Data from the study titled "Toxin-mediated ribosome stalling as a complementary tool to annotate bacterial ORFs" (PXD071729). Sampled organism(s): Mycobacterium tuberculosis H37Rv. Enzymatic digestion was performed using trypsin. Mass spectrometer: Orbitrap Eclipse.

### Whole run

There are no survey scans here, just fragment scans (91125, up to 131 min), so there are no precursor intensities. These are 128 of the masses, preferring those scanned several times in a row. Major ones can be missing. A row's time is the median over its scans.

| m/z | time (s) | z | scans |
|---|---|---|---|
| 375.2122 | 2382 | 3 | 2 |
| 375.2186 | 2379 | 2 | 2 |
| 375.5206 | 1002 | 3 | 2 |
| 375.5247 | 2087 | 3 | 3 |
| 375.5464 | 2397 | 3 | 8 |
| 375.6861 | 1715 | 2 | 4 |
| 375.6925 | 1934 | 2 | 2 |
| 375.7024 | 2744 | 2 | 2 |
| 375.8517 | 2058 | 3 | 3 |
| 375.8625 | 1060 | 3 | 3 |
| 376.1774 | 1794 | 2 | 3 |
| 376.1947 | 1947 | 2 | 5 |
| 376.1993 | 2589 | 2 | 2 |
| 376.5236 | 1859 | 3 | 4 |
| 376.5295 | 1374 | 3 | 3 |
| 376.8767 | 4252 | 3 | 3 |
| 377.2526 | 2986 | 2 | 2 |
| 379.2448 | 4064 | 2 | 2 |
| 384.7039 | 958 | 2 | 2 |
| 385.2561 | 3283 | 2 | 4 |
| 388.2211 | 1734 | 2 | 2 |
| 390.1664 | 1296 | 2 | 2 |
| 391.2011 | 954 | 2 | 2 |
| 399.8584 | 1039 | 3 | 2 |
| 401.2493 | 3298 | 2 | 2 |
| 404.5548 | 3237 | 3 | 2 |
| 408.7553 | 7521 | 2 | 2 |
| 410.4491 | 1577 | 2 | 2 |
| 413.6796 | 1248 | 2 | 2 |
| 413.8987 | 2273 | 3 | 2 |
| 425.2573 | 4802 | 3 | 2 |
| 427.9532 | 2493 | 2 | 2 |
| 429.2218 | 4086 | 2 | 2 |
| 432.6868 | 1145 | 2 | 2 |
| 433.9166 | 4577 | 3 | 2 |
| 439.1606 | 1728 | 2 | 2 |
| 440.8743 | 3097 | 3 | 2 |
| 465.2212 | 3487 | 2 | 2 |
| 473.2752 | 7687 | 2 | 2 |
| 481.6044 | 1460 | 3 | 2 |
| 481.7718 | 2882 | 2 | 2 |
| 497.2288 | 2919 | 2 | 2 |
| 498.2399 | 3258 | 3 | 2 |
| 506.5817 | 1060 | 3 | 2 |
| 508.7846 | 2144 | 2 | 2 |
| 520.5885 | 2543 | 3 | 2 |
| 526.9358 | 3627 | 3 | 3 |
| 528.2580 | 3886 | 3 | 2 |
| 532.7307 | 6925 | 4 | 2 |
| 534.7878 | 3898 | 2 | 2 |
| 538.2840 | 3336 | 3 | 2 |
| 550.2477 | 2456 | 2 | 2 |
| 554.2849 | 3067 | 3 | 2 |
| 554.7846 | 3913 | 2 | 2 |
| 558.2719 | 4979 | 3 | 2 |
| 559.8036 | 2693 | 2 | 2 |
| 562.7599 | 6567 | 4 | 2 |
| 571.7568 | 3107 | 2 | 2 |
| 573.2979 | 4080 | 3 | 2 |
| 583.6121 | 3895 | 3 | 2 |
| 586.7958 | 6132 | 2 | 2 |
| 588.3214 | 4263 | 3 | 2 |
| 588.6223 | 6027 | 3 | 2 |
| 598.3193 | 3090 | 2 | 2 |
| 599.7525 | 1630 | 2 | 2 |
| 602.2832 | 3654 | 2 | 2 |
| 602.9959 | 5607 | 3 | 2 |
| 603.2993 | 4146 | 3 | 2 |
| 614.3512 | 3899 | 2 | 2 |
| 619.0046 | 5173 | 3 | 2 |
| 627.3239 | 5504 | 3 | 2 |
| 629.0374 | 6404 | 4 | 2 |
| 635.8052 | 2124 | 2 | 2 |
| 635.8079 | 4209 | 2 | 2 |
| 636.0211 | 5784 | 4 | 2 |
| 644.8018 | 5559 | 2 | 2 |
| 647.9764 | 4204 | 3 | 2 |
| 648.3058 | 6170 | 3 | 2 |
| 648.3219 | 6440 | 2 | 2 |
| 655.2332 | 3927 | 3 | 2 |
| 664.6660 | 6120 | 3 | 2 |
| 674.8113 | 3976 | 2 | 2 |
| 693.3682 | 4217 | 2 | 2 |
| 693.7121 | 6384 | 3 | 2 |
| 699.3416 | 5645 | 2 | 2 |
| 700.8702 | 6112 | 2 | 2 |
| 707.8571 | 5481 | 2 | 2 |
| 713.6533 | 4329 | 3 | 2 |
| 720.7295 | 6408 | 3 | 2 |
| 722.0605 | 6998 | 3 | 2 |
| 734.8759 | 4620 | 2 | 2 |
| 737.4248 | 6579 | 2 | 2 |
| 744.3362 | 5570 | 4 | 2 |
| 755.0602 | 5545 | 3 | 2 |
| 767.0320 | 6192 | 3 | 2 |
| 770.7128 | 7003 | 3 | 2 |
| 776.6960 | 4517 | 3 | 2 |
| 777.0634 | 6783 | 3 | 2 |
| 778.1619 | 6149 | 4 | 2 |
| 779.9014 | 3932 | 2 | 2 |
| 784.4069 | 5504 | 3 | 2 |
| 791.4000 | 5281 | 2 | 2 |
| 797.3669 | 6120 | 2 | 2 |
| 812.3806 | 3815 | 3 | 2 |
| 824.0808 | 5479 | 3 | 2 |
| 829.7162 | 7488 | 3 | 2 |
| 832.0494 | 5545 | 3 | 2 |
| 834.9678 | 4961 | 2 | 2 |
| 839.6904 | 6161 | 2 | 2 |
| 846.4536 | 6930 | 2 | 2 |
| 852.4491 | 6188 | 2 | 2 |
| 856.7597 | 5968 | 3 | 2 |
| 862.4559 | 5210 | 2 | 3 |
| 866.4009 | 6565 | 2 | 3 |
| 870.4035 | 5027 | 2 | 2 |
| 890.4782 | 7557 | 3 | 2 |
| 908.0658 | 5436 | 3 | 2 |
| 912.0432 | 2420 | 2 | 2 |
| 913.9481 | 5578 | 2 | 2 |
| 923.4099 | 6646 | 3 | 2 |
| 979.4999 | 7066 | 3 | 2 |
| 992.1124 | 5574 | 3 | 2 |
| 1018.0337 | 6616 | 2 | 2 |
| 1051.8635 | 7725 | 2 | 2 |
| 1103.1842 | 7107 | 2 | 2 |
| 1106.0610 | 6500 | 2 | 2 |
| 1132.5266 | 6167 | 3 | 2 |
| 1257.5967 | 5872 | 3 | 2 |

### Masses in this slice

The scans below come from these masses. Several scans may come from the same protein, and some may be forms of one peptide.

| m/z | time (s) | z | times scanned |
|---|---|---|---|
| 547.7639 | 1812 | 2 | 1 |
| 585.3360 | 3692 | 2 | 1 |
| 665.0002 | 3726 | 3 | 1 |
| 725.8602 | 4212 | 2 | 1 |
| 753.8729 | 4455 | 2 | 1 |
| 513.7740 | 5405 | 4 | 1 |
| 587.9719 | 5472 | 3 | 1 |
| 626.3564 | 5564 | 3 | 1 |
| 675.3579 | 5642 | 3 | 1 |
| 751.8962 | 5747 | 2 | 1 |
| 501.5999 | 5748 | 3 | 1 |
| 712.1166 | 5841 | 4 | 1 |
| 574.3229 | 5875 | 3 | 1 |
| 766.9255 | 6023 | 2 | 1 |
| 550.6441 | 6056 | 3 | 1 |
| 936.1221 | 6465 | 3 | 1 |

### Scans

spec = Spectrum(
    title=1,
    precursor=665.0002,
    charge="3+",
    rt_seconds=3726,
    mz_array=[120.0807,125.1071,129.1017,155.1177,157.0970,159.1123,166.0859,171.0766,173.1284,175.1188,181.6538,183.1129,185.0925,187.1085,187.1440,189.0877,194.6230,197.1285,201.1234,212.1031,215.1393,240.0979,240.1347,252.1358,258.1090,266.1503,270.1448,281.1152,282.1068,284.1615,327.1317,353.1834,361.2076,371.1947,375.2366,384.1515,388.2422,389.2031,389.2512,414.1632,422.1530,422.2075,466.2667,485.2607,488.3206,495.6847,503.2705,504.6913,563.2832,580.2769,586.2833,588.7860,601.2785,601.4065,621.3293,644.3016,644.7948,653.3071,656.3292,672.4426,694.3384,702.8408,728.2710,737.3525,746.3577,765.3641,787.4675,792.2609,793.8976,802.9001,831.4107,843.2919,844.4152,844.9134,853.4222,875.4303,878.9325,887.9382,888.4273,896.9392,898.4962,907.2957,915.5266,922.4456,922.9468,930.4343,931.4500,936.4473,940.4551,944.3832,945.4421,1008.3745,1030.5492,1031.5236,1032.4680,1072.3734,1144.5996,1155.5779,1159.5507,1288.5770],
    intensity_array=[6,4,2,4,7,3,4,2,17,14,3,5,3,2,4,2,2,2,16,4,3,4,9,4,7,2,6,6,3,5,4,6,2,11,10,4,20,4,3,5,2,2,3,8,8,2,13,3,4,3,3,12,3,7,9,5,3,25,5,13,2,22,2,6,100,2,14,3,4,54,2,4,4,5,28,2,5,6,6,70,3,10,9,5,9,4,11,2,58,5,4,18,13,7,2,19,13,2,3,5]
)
What each peak is: y1 +R at 175.12, y3 +GR at 388.24, y3(2+) at 194.62, y4 +D at 503.27, y4(2+) at 252.14, y10(2+) at 588.79, y11(2+) +E at 653.31, y12(2+) +V at 702.84, y13(2+) +S at 746.36, y14(2+) +L at 802.90, y15(2+) +T at 853.42, y16(2+) +S at 896.94, y17(2+) +S at 940.46, b2 +LS at 201.12, b4 +ST at 389.20, y4-H2O at 485.26, y8-NH3 at 930.43, y10-NH3(2+) at 580.28, y11-NH3 at 1288.58, y11-H2O(2+) at 644.30, y11-NH3(2+) at 644.79, y13-H2O(2+) at 737.35, y14-H2O(2+) at 793.90, y15-H2O(2+) at 844.42, y15-NH3(2+) at 844.91, y16-H2O(2+) at 887.94, y16-NH3(2+) at 888.43, y17-H2O(2+) at 931.45, b2-H2O at 183.11, b3-H2O at 270.14, b4-H2O at 371.19, a2 at 173.13, a4 at 361.21, int SV-CO at 159.11, int ST-H2O at 171.08, int SV at 187.11, int TL-CO at 187.14, int ST at 189.09, int TL-H2O at 197.13, int TL at 215.14, int EQ-H2O at 240.10, int EQ at 258.11
Call: LSSTLSVEQTSELDDGRR
Est. probability: 0.99
Protein: Phenolphthiocerol/phthiocerol polyketide synthase subunit E (ppsE, P9WQE1)

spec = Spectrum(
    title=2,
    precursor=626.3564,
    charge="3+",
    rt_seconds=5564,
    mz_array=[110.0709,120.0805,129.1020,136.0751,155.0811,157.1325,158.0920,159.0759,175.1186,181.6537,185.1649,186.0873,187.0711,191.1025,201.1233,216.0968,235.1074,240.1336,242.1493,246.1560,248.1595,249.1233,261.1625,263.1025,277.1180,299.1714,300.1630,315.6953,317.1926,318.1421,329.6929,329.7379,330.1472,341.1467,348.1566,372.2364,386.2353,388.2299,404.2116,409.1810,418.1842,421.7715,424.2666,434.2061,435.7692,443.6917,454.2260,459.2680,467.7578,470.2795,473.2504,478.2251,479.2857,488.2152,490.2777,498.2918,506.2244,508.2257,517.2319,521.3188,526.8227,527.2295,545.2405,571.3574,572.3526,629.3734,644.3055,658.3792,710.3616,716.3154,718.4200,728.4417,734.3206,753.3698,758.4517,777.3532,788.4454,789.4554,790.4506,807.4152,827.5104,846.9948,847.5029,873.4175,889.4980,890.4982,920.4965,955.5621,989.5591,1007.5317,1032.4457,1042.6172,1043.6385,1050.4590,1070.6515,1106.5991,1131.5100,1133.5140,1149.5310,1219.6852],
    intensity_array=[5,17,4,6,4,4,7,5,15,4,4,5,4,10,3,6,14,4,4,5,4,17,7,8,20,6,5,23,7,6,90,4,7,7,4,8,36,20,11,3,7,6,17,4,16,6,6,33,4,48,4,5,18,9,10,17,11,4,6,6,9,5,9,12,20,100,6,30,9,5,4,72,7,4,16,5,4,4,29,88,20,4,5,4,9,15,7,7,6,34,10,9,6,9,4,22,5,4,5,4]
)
What each peak is: y1 +R at 175.12, y2 +A at 246.16, y4 +PF at 490.28, y6 +GY at 710.36, y7 +P at 807.42, y7(2+) at 404.21, y8 +L at 920.50, y9 +S at 1007.53, y10 +V at 1106.60, y11 +L at 1219.69, b4 at 424.27, b5 +P at 521.32, b5(2+) at 261.16, b6 +H at 658.38, b6(2+) at 329.69, b7(2+) +L at 386.24, b8(2+) +V at 435.77, b9(2+) +S at 479.29, b10 +L at 1070.65, y1-NH3 at 158.09, y4-NH3 at 473.25, b9-H2O(2+) at 470.28, b10-H2O(2+) at 526.82, int PG at 155.08, int SL at 201.12, int PGY at 318.14, imm(H) at 110.07, imm(F) at 120.08, imm(Y) at 136.08
Call: RPAVPHLVSLPGYPFAR
Est. probability: 0.99
Protein: Phenolphthiocerol/phthiocerol polyketide synthase subunit E (ppsE, P9WQE1)
Further peaks fit a co-eluting peptide: FEAGTPMTSQVVGLAAAAR, 3+, precursor 626.32. Ions: b2 at 277.12, y3 at 317.19, b3 at 348.16, y4 at 388.23, y5 at 459.27, b5 at 506.22, y6 at 572.35, y7 at 629.37, y8 at 728.44, b7 at 734.32, y9 at 827.51, y10 at 955.56, b10 at 1050.46, b11 at 1149.53

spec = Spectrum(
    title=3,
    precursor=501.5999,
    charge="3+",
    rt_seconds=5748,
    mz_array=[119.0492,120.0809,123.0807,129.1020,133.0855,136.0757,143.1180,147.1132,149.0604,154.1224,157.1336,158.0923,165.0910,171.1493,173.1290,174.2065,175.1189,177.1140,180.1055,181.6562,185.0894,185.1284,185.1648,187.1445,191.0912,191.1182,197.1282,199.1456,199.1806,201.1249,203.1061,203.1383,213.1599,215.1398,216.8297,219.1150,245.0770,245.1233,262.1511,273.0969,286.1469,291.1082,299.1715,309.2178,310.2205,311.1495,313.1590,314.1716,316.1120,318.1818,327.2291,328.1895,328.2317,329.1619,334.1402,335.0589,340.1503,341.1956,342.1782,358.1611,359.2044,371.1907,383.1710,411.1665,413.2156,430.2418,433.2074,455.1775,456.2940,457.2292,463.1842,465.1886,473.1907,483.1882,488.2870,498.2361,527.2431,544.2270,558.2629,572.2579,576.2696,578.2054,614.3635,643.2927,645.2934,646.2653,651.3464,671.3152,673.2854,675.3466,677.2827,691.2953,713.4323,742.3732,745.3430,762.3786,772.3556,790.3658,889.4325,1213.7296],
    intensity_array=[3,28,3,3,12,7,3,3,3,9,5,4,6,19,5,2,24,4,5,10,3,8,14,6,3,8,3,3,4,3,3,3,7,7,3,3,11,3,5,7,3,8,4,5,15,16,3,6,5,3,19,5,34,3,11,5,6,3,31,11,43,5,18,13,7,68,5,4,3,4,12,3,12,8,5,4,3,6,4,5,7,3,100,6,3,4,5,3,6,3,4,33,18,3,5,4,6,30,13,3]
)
What each peak is: y1 +R at 175.12, y2 +S at 262.15, y3 +P at 359.20, y3(2+) at 180.11, y4 +A at 430.24, y6 +LA at 614.36, y7 +V at 713.43, b2 +FA at 219.12, b3 +D at 334.14, b4 +E at 463.18, b5 +L at 576.27, b6 +D at 691.30, b7 +V at 790.37, b8 +V at 889.43, y1-NH3 at 158.09, y2-NH3 at 245.12, y3-H2O at 341.20, y3-NH3 at 342.18, y4-NH3 at 413.22, y6-NH3(2+) at 299.17, b5-H2O at 558.26, b6-H2O at 673.29, b7-H2O at 772.36, a2 at 191.12, int LA-CO at 157.13, int VV-CO at 171.15, int LA at 185.13, int VL-CO at 185.16, int VV at 199.15, int VL at 213.16, int DE at 245.08, int DVV at 314.17, int ADE at 316.11, int LDV at 328.19, int DEL-H2O at 340.15, int DEL at 358.16, int ELDV at 457.23, int DELD at 473.19, imm(F) at 120.08
Call: FADELDVVLAAPSR
Est. probability: 0.99
Protein: Phenolphthiocerol/phthiocerol polyketide synthase subunit E (ppsE, P9WQE1)

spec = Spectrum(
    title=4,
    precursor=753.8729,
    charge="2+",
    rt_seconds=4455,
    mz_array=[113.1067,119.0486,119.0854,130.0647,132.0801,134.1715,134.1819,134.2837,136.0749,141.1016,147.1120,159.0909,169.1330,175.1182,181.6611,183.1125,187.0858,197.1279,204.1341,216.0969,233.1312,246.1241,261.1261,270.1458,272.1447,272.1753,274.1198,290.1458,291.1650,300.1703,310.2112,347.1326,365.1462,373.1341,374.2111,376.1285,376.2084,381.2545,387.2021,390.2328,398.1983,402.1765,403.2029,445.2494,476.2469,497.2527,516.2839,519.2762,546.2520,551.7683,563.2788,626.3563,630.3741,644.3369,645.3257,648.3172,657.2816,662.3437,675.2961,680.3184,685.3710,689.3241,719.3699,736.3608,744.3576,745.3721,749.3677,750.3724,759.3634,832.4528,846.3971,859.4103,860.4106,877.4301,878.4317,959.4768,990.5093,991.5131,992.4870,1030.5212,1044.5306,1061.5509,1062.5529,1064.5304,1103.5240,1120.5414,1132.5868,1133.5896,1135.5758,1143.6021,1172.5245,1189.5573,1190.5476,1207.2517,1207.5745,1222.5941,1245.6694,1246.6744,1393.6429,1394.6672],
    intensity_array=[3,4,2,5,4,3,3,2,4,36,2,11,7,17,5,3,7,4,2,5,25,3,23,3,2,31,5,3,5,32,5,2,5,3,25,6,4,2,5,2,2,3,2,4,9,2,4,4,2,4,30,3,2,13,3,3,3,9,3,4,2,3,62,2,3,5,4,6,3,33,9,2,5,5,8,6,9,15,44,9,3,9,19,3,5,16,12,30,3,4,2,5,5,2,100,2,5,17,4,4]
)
What each peak is: y1 +R at 175.12, y2 +D at 290.15, y4 +SV at 476.25, y5 +S at 563.28, y6 +V at 662.34, y7 +G at 719.37, y8 +L at 832.45, y9 +C(cam) at 992.49, y10 +Q at 1120.54, y11 +S at 1207.57, y12 +W at 1393.64, b2 +IW at 300.17, b3 +S at 387.20, b5 +QC(cam) at 675.30, y5-NH3 at 546.25, y6-H2O at 644.34, y6-NH3 at 645.33, y10-NH3 at 1103.52, y10-H2O(2+) at 551.77, y11-H2O at 1189.56, y11-NH3 at 1190.55, b4-H2O at 497.25, b5-H2O at 657.28, a2 at 272.18, int SQ at 216.10, int WS-CO at 246.12, int WS at 274.12, int SQC(cam) at 376.13, int WSQ at 402.18, imm(W) at 159.09
Call: IWSQC(cam)LGVSSVDR
Est. probability: 0.99
Protein: Phenolphthiocerol/phthiocerol polyketide synthase subunit E (ppsE, P9WQE1)
Further peaks fit a co-eluting peptide: M(ox)LLAAIQTEEVSGK, 2+, precursor 753.40. Ions: y1 at 147.11, y2 at 204.13, b2 at 261.13, y3 at 291.17, b3 at 374.21, y4 at 390.23, b4 at 445.25, b5 at 516.28, y5 at 519.28, y6 at 648.32, y7 at 749.37, y8 at 877.43, y9 at 990.51, y10 at 1061.55, y11 at 1132.59, y12 at 1245.67

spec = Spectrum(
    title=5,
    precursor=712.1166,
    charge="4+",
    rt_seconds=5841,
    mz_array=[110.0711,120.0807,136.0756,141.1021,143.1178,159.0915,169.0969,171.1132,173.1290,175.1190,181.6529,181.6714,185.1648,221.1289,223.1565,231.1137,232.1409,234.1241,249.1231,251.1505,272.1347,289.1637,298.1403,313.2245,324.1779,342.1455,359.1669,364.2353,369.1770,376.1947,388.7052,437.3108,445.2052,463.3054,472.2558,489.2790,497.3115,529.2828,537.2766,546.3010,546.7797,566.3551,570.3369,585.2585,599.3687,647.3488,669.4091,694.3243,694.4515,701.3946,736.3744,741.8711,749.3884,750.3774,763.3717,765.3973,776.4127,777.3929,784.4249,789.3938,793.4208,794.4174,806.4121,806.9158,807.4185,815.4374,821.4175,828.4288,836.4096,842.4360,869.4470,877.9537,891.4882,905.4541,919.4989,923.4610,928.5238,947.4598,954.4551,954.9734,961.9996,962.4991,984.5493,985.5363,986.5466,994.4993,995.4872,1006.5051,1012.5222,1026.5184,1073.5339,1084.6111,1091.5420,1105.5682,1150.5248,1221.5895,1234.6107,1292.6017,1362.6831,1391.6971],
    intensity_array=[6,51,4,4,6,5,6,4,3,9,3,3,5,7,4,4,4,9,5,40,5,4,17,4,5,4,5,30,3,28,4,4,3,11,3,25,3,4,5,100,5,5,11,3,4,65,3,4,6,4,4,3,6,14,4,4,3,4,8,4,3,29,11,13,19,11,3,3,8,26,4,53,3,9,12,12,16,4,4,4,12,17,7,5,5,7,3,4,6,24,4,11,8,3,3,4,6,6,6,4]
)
What each peak is: y1 +R at 175.12, y2 +N at 289.16, y3 +S at 376.19, y4 +L at 489.28, y5 +G at 546.30, y6 +T at 647.35, y6(2+) at 324.18, y7 +F at 794.42, y8 +E at 923.46, y9 +A at 994.50, y10 +P at 1091.54, b2 +LH at 251.15, b3 +L at 364.24, b4 +V at 463.31, b7 +GND at 749.39, b8 +G at 806.41, b9 +I at 919.50, b12 +WEQ at 1362.68, b13(2+) +H at 750.38, b14(2+) +I at 806.92, b15(2+) +A at 842.44, b16(2+) +A at 877.95, b18(2+) +PA at 962.00, b19(2+) +E at 1026.52, y2-NH3 at 272.13, y3-NH3 at 359.17, y4-NH3 at 472.26, y7-H2O at 776.41, y7-NH3 at 777.39, y7-H2O(2+) at 388.71, y8-H2O at 905.45, y10-H2O at 1073.53, y10-H2O(2+) at 537.28, y17-H2O(2+) at 954.97, b8-NH3 at 789.39, b16-NH3(2+) at 869.45, a2 at 223.16, int AP-CO at 141.10, int AP at 169.10, int FT-CO at 221.13, int FT-H2O at 231.11, int FT at 249.12, int PAE at 298.14, int APAE at 369.18, imm(H) at 110.07, imm(F) at 120.08, imm(W) at 159.09, b14(2+)+i at 807.42, b18(2+)+i at 962.50
Call: LHLVGNDGIWEQHIAAPAEFTGLSNR
Est. probability: 0.99
Protein: Phenolphthiocerol/phthiocerol polyketide synthase subunit E (ppsE, P9WQE1)
Further peaks fit a co-eluting peptide: LGGLGVLNGEGLIGR, 2+, precursor 712.91. Ions: b2 at 171.11, y2 at 232.14, b6 at 497.31, y7 at 701.39, y8 at 815.44, y9 at 928.52, y11 at 1084.61

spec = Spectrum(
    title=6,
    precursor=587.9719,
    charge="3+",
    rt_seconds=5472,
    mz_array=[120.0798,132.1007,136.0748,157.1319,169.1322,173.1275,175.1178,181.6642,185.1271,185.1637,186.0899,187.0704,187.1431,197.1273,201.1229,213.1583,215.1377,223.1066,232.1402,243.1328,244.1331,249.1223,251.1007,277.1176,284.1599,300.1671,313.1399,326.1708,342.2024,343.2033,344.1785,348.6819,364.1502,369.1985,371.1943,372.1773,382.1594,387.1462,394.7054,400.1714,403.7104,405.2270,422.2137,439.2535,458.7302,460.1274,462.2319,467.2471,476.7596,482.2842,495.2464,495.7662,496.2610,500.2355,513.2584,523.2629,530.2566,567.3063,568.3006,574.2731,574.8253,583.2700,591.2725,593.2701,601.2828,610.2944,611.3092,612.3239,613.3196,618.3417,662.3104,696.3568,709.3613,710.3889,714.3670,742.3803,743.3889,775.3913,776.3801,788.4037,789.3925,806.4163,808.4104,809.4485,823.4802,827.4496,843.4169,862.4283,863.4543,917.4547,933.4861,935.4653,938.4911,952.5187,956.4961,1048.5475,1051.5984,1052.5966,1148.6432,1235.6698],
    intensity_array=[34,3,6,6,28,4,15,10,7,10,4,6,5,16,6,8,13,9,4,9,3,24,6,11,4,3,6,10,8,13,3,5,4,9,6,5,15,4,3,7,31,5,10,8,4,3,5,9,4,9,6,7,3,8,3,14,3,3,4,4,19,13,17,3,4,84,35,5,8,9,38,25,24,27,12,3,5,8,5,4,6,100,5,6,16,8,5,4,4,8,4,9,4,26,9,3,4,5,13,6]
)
What each peak is: y1 +R at 175.12, y3 +GW(kyn) at 422.21, y4 +T at 523.26, y5 +S at 610.29, y6 +V at 709.36, y7 +P at 806.42, y7(2+) at 403.71, y8 +E at 935.47, y9 +L at 1048.55, y12(2+) +EIT at 696.36, y14(2+) +GE at 789.39, b2 +LA at 185.13, b4 +GE at 371.19, b5 +E at 500.24, b6 +I at 613.32, b7 +T at 714.37, b8 +L at 827.45, b9 +E at 956.50, y5-NH3 at 593.27, y7-H2O at 788.40, y7-H2O(2+) at 394.71, y8-H2O at 917.45, b8-H2O at 809.45, b9-H2O at 938.49, a2 at 157.13, int PVS at 284.16, int EPV at 326.17, int EEI at 372.18, int LEPV at 439.25
Call: LAGEEITLEPVSTGW(kyn)R
Est. probability: 0.85
Not ruled out: other (confidence 0.15)
Protein: Phenolphthiocerol/phthiocerol polyketide synthase subunit E (ppsE, P9WQE1)

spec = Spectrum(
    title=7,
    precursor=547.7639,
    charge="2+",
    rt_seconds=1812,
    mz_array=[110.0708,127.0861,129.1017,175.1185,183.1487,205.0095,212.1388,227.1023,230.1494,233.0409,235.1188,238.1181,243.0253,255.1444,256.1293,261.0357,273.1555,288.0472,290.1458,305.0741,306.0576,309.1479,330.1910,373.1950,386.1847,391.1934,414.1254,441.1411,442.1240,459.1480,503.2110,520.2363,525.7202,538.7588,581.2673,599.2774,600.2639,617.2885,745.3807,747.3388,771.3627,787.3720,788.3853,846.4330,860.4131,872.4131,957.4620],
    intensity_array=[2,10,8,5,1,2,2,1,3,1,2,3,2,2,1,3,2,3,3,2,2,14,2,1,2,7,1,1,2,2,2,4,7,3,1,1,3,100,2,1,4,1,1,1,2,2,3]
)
What each peak is: y1 +R at 175.12, y2 +D at 290.15, y7 at 860.41, y8 +P at 957.46, b2 +HP at 235.12, b3-H2O at 330.19, b7-H2O at 787.37, precursor-H2O(2+) at 538.76, imm(H) at 110.07
Call: HPLQDVDDR
Est. probability: 0.90
Protein: Phenolphthiocerol/phthiocerol polyketide synthase subunit E (ppsE, P9WQE1)

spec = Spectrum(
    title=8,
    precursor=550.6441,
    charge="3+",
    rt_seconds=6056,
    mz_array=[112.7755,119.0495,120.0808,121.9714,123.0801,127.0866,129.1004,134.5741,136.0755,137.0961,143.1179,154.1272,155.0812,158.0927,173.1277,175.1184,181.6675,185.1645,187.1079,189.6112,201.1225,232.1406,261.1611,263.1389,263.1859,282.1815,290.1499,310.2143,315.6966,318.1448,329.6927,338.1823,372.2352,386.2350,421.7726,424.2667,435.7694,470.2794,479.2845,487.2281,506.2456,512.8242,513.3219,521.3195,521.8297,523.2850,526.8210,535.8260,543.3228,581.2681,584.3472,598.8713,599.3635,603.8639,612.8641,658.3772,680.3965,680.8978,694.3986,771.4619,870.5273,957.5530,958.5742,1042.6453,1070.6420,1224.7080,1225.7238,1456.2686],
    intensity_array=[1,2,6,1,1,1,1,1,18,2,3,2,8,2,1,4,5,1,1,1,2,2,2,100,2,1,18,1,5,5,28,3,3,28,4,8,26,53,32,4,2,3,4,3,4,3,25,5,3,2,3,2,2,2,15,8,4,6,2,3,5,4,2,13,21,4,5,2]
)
Against scan 2, the neutral mass is about 227.14 Da lighter. Recurring here: scan 2's b5, b5(2+), b6, b6(2+), b7(2+), b8(2+), b9(2+) and b10. Shifted by that mass: that scan's y4 to 263.14 (y2 here).
What each peak is: y2 +PF at 263.14, b4 at 424.27, b5 +P at 521.32, b5(2+) at 261.16, b6 +H at 658.38, b6(2+) at 329.69, b7 +L at 771.46, b7(2+) at 386.24, b8 +V at 870.53, b8(2+) at 435.77, b9 +S at 957.55, b9(2+) at 479.28, b10 +L at 1070.64, b10(2+) at 535.83, b11(2+) +P at 584.35, b12(2+) +G at 612.86, b13(2+) +Y at 694.40, b9-H2O(2+) at 470.28, b10-H2O(2+) at 526.82, b12-H2O(2+) at 603.86, a10 at 1042.65, int PG-CO at 127.09, int PG at 155.08, int SL-CO at 173.13, int VS at 187.11, int SL at 201.12, int PGY at 318.14, imm(F) at 120.08, imm(Y) at 136.08
Call: RPAVPHLVSLPGYPF
Est. probability: 0.99
Protein: Phenolphthiocerol/phthiocerol polyketide synthase subunit E (ppsE, P9WQE1)

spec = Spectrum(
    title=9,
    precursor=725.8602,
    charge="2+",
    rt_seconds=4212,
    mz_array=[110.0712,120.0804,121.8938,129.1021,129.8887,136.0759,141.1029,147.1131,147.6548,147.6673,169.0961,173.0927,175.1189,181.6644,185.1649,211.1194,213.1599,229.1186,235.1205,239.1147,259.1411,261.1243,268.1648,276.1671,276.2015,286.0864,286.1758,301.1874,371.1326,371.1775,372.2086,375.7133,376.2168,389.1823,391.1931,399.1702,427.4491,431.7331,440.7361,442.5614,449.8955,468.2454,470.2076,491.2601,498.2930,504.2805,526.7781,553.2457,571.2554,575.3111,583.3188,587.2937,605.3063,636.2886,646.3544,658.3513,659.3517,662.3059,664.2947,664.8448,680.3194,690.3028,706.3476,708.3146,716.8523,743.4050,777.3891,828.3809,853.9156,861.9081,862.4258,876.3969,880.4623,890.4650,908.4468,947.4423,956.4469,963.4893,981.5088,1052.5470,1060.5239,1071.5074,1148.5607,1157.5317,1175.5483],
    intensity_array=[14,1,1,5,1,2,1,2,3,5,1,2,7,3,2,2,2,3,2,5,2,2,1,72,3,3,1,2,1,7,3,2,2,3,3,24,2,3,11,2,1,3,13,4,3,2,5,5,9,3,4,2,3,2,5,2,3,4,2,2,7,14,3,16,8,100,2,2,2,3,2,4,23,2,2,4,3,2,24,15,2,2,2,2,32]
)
What each peak is: y1 +R at 175.12, y2 +T at 276.17, y3 +D at 391.19, y4 +L at 504.28, y5 +A at 575.31, y6 +A at 646.35, y7 +P at 743.41, y7(2+) at 372.21, y8 +H at 880.46, y8(2+) at 440.74, y9 +T at 981.51, y9(2+) at 491.26, y10 +A at 1052.55, y10(2+) at 526.78, y11(2+) +L at 583.32, b3 +C(pyrocam)AA at 286.09, b4 +L at 399.17, b5 +A at 470.21, b6 +T at 571.26, b7 +H at 708.31, b9 +PA at 876.40, b10 +A at 947.44, b11 +L at 1060.52, b12 +D at 1175.55, y2-NH3 at 259.14, y8-H2O(2+) at 431.73, b6-H2O at 553.25, b7-H2O at 690.30, b12-H2O at 1157.53, a4 at 371.18, a7 at 680.32, precursor-H2O(2+) at 716.85, int PA-CO at 141.10, int PA at 169.10, int AT at 173.09, int TH-CO at 211.12, int LD at 229.12, int HP at 235.12, int TH at 239.11, int LAT-H2O at 268.16, int LAT at 286.18, int PAALD at 468.25, imm(H) at 110.07
Call: C(pyrocam)AALATHPAALDTR
Est. probability: 0.70
Not ruled out: other (confidence 0.30)
Protein: Phenolphthiocerol/phthiocerol polyketide synthase subunit E (ppsE, P9WQE1), if the peptide is right

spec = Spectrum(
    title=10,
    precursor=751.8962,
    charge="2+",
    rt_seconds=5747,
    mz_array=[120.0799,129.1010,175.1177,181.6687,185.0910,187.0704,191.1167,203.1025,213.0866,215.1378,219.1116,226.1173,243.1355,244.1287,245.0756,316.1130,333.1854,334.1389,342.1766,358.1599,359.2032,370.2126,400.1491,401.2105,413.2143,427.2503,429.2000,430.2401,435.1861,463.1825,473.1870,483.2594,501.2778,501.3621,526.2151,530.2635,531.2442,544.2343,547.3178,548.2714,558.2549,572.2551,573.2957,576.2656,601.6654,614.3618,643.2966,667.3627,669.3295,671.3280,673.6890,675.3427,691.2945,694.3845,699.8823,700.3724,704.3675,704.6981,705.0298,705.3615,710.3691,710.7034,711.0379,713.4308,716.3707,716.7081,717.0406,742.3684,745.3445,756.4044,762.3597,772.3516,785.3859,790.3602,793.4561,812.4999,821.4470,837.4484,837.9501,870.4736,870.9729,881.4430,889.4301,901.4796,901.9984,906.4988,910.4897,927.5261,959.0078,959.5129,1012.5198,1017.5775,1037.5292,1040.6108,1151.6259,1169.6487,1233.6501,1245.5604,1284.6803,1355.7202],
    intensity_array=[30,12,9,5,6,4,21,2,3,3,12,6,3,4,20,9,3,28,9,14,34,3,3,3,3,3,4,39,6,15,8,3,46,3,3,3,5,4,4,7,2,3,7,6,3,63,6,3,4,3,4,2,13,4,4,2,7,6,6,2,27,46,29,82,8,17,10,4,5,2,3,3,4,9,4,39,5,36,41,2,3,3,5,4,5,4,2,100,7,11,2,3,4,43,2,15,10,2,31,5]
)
Same neutral mass as scan 3, in a different charge state and at about the same time. The peaks in common include that scan's b6, b7, b8, y1, y3, y4, y6 and y7.
What each peak is: y1 +R at 175.12, y3 +PS at 359.20, y4 +A at 430.24, y5 +A at 501.28, y6 +L at 614.36, y7 +V at 713.43, y8 +V at 812.50, y9 +D at 927.53, y10 +L at 1040.61, y11 +E at 1169.65, y12 +D at 1284.68, y13 +A at 1355.72, b2 +FA at 219.11, b3 +D at 334.14, b4 +E at 463.18, b5 +L at 576.27, b6 +D at 691.29, b7 +V at 790.36, b8 +V at 889.43, y3-NH3 at 342.18, y4-NH3 at 413.21, b5-H2O at 558.25, b7-H2O at 772.35, a2 at 191.12, a4 at 435.19, a5 at 548.27, int PS at 185.09, int AD at 187.07, int EL-CO at 215.14, int EL at 243.14, int DE at 245.08, int ADE at 316.11, int DEL at 358.16, int ADEL at 429.20, int DELD at 473.19, imm(F) at 120.08
Call: FADELDVVLAAPSR
Est. probability: 0.99
Protein: Phenolphthiocerol/phthiocerol polyketide synthase subunit E (ppsE, P9WQE1)

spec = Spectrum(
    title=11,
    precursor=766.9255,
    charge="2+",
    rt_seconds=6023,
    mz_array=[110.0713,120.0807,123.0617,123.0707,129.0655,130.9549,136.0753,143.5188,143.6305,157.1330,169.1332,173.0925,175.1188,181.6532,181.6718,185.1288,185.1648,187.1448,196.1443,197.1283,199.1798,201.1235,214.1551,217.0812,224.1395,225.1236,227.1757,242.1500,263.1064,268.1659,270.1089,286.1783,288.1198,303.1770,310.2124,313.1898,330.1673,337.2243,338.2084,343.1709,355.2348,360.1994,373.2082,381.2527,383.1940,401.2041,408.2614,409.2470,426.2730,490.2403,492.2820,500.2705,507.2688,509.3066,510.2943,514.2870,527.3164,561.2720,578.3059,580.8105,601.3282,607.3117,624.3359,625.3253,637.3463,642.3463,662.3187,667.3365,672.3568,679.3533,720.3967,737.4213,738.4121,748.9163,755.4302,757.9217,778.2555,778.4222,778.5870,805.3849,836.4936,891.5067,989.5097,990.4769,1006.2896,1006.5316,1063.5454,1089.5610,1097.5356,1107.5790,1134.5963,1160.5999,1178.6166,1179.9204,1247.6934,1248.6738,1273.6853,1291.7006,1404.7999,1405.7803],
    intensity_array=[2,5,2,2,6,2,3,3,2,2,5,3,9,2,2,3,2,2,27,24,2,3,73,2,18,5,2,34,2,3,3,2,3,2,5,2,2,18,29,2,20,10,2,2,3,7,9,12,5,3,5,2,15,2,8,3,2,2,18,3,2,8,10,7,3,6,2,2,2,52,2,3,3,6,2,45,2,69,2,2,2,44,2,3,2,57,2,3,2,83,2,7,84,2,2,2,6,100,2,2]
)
What each peak is: y1 +R at 175.12, y2 +Q at 303.18, y3 +G at 360.20, y4 +F at 507.27, y5 +A at 578.31, y6 +T at 679.35, y7 +V at 778.42, y8 +I at 891.51, y9 +D at 1006.53, y10 +T at 1107.58, y11 +A at 1178.62, y12 +L at 1291.70, b2 +QI at 242.15, b3 +L at 355.23, b4 +A at 426.27, b5 +T at 527.32, b6 +D at 642.35, b7 +I at 755.43, y3-NH3 at 343.17, y4-NH3 at 490.24, y9-NH3 at 989.51, y10-H2O at 1089.56, y11-H2O at 1160.60, y11-H2O(2+) at 580.81, y12-H2O at 1273.69, y12-H2O(2+) at 637.35, b2-H2O at 224.14, b2-NH3 at 225.12, b3-H2O at 337.22, b3-NH3 at 338.21, b4-H2O at 408.26, b4-NH3 at 409.25, b5-H2O at 509.31, b5-NH3 at 510.29, b6-H2O at 624.34, b6-NH3 at 625.33, b7-H2O at 737.42, b8-H2O at 836.49, a2 at 214.16, precursor-H2O(2+) at 757.92, int LA-CO at 157.13, int AT at 173.09, int LA at 185.13, int IL-CO at 199.18, int VT at 201.12, int TD at 217.08, int IL at 227.18, int LAT-H2O at 268.17, int ATD-H2O at 270.11, int LAT at 286.18, int ATD at 288.12, int TDI at 330.17, int LATD at 401.20, imm(F) at 120.08
Call: QILATDIVTAFGQR
Est. probability: 0.99
Protein: Phenolphthiocerol/phthiocerol polyketide synthase subunit E (ppsE, P9WQE1)

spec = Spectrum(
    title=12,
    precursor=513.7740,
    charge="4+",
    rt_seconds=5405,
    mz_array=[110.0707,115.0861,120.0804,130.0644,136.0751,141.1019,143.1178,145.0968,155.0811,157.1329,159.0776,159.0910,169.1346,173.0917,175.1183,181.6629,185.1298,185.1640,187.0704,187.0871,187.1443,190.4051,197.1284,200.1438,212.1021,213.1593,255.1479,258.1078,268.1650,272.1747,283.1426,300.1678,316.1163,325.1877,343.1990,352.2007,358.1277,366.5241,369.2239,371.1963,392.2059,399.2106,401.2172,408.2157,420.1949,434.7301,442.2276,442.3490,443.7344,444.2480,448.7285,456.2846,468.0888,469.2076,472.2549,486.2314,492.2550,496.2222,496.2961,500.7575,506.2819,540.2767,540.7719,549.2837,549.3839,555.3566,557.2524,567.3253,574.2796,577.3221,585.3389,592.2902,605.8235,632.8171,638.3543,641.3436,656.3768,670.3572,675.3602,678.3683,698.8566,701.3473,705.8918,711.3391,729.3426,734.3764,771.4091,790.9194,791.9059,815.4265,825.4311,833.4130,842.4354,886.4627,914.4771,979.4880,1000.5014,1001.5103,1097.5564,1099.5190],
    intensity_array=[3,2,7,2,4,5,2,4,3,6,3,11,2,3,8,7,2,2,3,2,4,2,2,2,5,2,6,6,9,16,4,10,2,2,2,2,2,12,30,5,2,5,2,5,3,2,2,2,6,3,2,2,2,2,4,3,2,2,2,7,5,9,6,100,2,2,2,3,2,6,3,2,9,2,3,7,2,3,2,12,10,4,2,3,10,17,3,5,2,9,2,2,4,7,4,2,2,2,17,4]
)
What each peak is: y1 +R at 175.12, y2 +P at 272.17, y3 +P at 369.22, y4 +H at 506.28, y5 +A at 577.32, y6 +T at 678.37, y7 +H at 815.43, y7(2+) at 408.22, y8 +A at 886.46, y8(2+) at 443.73, y9 +N at 1000.50, y9(2+) at 500.76, y10 +P at 1097.56, y10(2+) at 549.28, y10(3+) at 366.52, y11(2+) +L at 605.82, y12(2+) +A at 641.34, y13(2+) +D at 698.86, y14(2+) +A at 734.38, y15(2+) +L at 790.92, b2 +AT at 173.09, b4 +LW at 472.25, b5 +L at 585.34, b6 +A at 656.38, b7 +D at 771.41, b8 +A at 842.44, y2-NH3 at 255.15, y3-NH3 at 352.20, y7-H2O(2+) at 399.21, y8-H2O(2+) at 434.73, y10-H2O(2+) at 540.28, y10-NH3(2+) at 540.77, b2-H2O at 155.08, b3-H2O at 268.17, b5-H2O at 567.33, a2 at 145.10, int LA-CO at 157.13, int AD-CO at 159.08, int LA at 185.13, int AD at 187.07, int PN at 212.10, int ADA at 258.11, int LW at 300.17, int LPN at 325.19, int TLW at 401.22, int WLAD at 486.23, imm(H) at 110.07, imm(W) at 159.09, y9+i at 1001.51
Call: ATLWLADALPNAHTAHPPR
Est. probability: 0.99
Protein: Phenolphthiocerol/phthiocerol polyketide synthase subunit E (ppsE, P9WQE1)

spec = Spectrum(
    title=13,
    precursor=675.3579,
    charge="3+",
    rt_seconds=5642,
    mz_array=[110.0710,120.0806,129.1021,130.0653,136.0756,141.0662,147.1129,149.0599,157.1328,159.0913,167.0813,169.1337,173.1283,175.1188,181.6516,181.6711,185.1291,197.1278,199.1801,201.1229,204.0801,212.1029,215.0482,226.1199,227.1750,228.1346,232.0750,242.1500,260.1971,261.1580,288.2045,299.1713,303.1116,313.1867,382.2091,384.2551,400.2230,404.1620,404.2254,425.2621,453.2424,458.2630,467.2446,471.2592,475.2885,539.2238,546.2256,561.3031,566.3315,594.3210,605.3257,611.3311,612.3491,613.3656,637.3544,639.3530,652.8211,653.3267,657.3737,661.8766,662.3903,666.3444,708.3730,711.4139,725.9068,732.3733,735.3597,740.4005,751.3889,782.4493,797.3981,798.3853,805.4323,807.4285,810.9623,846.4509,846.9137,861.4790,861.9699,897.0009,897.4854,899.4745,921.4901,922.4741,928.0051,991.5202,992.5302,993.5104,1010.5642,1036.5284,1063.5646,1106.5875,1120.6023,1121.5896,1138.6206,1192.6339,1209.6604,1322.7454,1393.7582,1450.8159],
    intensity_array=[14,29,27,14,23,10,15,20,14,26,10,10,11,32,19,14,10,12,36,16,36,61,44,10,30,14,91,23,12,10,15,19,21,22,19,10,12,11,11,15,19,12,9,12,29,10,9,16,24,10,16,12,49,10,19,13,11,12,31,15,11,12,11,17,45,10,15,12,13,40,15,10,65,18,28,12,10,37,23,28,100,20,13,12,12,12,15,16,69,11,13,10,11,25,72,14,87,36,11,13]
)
What each peak is: y1 +K at 147.11, y2 +L at 260.20, y4 +NT at 475.29, y5 +H at 612.35, y6 +V at 711.41, y7 +A at 782.45, y8 +D at 897.49, y9 +L at 1010.56, y10 +Q at 1138.62, y11 +A at 1209.66, y11(2+) at 605.33, y12 +L at 1322.75, y12(2+) at 661.88, y14 +GA at 1450.82, y14(2+) at 725.91, y16(2+) +GL at 810.96, y17(2+) +T at 861.48, y18(2+) +A at 897.00, b2 +AC(cam) at 232.08, b3 +A at 303.11, b4 +T at 404.16, y1-H2O at 129.10, y4-NH3 at 458.26, y10-H2O at 1120.60, y10-NH3 at 1121.59, y10-NH3(2+) at 561.30, y11-NH3 at 1192.63, b9-H2O at 797.40, a2 at 204.08, int AL-CO at 157.13, int AL at 185.13, int GLG at 228.13, int QL at 242.15, int GLGA at 299.17, int LAQ at 313.19, imm(H) at 110.07
Call: AC(cam)ATGLGALAQLDAVHNTLK
Est. probability: 0.99
Protein: Phenolphthiocerol/phthiocerol polyketide synthase subunit E (ppsE, P9WQE1)

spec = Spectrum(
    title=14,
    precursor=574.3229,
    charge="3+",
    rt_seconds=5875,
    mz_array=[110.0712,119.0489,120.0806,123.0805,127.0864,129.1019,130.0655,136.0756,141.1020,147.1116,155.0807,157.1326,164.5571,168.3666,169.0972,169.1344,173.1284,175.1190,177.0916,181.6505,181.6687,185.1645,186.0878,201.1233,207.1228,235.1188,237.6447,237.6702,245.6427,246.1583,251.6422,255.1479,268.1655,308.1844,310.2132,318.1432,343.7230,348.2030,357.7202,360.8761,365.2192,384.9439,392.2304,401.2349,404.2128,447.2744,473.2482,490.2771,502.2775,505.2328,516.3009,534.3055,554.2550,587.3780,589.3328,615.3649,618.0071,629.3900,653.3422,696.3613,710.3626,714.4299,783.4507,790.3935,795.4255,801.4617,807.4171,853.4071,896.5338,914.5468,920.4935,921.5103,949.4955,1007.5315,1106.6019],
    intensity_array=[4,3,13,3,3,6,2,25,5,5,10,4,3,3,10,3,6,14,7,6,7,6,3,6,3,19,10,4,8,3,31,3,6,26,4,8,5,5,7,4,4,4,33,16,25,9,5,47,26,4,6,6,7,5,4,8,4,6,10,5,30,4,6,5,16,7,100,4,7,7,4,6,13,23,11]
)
Compared with scan 2, the neutral mass is about 156.10 Da lighter. Recurring here: that scan's y2, y4, y6, y7, y7(2+), y8, y9 and y10. Moved by the same mass, divided by the ion's charge: scan 2's b4 to 268.17 (b3 here), b5 to 365.22 (b4 here), b6 to 502.28 (b5 here), b6(2+) to 251.64 (b5(2+) here), b7(2+) to 308.18 (b6(2+) here).
What each peak is: y1 +R at 175.12, y2 +A at 246.16, y4 +PF at 490.28, y4(2+) at 245.64, y5 +Y at 653.34, y6 +G at 710.36, y7 +P at 807.42, y7(2+) at 404.21, y8 +L at 920.49, y9 +S at 1007.53, y10 +V at 1106.60, b2 +PA at 169.10, b3 +V at 268.17, b4 +P at 365.22, b5 +H at 502.28, b5(2+) at 251.64, b6 +L at 615.36, b6(2+) at 308.18, b7 +V at 714.43, b7(2+) at 357.72, b8 +S at 801.46, b8(2+) at 401.23, b9 +L at 914.55, y4-NH3 at 473.25, y7-NH3 at 790.39, b8-H2O at 783.45, b8-H2O(2+) at 392.23, b9-H2O at 896.53, a2 at 141.10, int PG-CO at 127.09, int PG at 155.08, int SL-CO at 173.13, int SL at 201.12, int PH-CO at 207.12, int PH at 235.12, int PGY at 318.14, int PHL at 348.20, int VPHL at 447.27, int PHLVS at 534.31, imm(H) at 110.07, imm(F) at 120.08, imm(Y) at 136.08
Call: PAVPHLVSLPGYPFAR
Est. probability: 0.99
Protein: Phenolphthiocerol/phthiocerol polyketide synthase subunit E (ppsE, P9WQE1)

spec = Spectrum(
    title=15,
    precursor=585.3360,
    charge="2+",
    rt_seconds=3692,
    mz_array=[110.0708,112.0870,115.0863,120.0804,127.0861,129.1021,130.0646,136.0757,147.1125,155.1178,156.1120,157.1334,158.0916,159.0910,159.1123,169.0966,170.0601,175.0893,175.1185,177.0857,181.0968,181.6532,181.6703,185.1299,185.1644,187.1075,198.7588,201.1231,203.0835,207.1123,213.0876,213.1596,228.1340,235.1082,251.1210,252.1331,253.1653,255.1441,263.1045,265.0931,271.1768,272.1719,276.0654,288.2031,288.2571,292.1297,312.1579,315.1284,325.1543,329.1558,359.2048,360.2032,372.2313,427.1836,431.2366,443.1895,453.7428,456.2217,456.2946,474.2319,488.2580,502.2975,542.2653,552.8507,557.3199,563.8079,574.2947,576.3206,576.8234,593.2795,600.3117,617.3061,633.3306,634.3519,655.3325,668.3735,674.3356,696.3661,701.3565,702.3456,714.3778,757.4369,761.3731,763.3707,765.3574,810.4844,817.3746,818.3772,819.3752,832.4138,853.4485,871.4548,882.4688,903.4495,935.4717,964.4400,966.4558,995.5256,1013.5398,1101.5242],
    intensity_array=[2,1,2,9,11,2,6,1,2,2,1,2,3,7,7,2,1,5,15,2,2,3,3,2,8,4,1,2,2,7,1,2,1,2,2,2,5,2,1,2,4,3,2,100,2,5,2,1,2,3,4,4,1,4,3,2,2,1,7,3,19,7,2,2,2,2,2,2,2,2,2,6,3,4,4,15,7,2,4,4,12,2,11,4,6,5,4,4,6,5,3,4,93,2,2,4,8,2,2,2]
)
What each peak is: y1 +R at 175.12, y2 +L at 288.20, y4 +VD at 502.30, y6 +PD at 714.38, b2 +SV at 187.11, b4 +LR at 456.29, b6 +PD at 668.37, b8 +VD at 882.47, y1-NH3 at 158.09, y2-NH3 at 271.18, y6-H2O at 696.37, y7-NH3 at 853.45, b2-H2O at 169.10, a2 at 159.11, precursor-NH3(2+) at 576.82, int VL-CO at 185.16, int PD at 213.09, int VL at 213.16, int PDV at 312.16, int PDVD at 427.18, imm(R-NH3) at 112.09
Call: SVLRPDVDLR
Est. probability: 0.98
Protein: Phenolphthiocerol/phthiocerol polyketide synthase subunit E (ppsE, P9WQE1)
Further peaks fit a co-eluting peptide: AMFDEVDSPR, 2+, precursor 583.76. Ions: b2 at 203.08, y2 at 272.17, y3 at 359.20, y4 at 474.23, y6 at 702.35, y8 at 964.44

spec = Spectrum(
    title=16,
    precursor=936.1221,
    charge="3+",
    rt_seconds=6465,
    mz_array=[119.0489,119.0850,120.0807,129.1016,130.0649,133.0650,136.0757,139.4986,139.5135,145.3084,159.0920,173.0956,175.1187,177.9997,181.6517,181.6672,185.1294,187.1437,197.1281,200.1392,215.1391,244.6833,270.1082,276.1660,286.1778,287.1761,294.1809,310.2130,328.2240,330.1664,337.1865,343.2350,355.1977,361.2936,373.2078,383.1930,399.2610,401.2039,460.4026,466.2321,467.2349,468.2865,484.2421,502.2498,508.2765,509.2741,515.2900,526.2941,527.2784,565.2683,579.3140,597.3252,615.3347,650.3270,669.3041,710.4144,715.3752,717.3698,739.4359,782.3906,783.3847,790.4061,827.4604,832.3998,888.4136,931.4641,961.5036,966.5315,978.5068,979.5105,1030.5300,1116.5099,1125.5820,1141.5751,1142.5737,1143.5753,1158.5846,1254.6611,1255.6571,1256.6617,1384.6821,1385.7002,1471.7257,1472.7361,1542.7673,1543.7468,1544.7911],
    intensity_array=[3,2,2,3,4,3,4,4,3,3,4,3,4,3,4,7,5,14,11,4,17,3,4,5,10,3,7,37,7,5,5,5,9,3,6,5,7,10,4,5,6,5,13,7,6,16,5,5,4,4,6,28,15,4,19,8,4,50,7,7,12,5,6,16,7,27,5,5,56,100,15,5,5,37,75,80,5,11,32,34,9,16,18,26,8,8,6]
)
What each peak is: y1 +R at 175.12, y2 +T at 276.17, y6 at 717.37, y7 +D at 832.40, y8 +V at 931.46, y8(2+) at 466.23, y9 +V at 1030.53, y10 +Q at 1158.58, b7 at 739.44, y10-NH3 at 1141.58, b3-H2O at 294.18, b10-H2O at 966.53, imm(W) at 159.09, y10-NH3+i at 1142.57, y10-NH3+2i at 1143.58
Call: TPLLSNLTGSWM(ox)SDQQVVDPASWTR with an M+1 precursor
Est. probability: 0.85
Not ruled out: other (confidence 0.15)
Protein: Phenolphthiocerol/phthiocerol polyketide synthase subunit E (ppsE, P9WQE1)

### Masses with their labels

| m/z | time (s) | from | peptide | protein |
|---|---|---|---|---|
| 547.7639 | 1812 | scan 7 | HPLQDVDDR | ppsE |
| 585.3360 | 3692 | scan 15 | SVLRPDVDLR | ppsE |
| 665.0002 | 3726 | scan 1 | LSSTLSVEQTSELDDGRR | ppsE |
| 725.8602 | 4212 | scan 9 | C(pyrocam)AALATHPAALDTR (uncertain) | ppsE, if the peptide is right |
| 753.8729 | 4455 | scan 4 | IWSQC(cam)LGVSSVDR | ppsE |
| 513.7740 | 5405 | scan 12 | ATLWLADALPNAHTAHPPR | ppsE |
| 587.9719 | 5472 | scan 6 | LAGEEITLEPVSTGW(kyn)R | ppsE |
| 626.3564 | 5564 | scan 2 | RPAVPHLVSLPGYPFAR | ppsE |
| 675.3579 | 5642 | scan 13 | AC(cam)ATGLGALAQLDAVHNTLK | ppsE |
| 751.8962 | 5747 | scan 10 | FADELDVVLAAPSR | ppsE |
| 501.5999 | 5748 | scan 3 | FADELDVVLAAPSR | ppsE |
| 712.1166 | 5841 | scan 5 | LHLVGNDGIWEQHIAAPAEFTGLSNR | ppsE |
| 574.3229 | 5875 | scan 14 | PAVPHLVSLPGYPFAR | ppsE |
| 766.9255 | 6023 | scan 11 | QILATDIVTAFGQR | ppsE |
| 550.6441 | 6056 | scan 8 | RPAVPHLVSLPGYPF | ppsE |
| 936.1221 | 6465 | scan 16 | TPLLSNLTGSWM(ox)SDQQVVDPASWTR with an M+1 precursor | ppsE |

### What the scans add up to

- Scans 1, 2, 3, 4, 5, 6, 7, 8, 10, 11, 12, 13, 14, 15 and 16: 14 peptides of Phenolphthiocerol/phthiocerol polyketide synthase subunit E (ppsE, P9WQE1). These scans cover residues 765-789, 797-810, 843-851, 874-890, 942-954, 1072-1097, 1162-1191, 1220-1238, 1245-1262, 1299-1308 and 1323-1342 of its 1488 residues. Scan 9 may belong here too.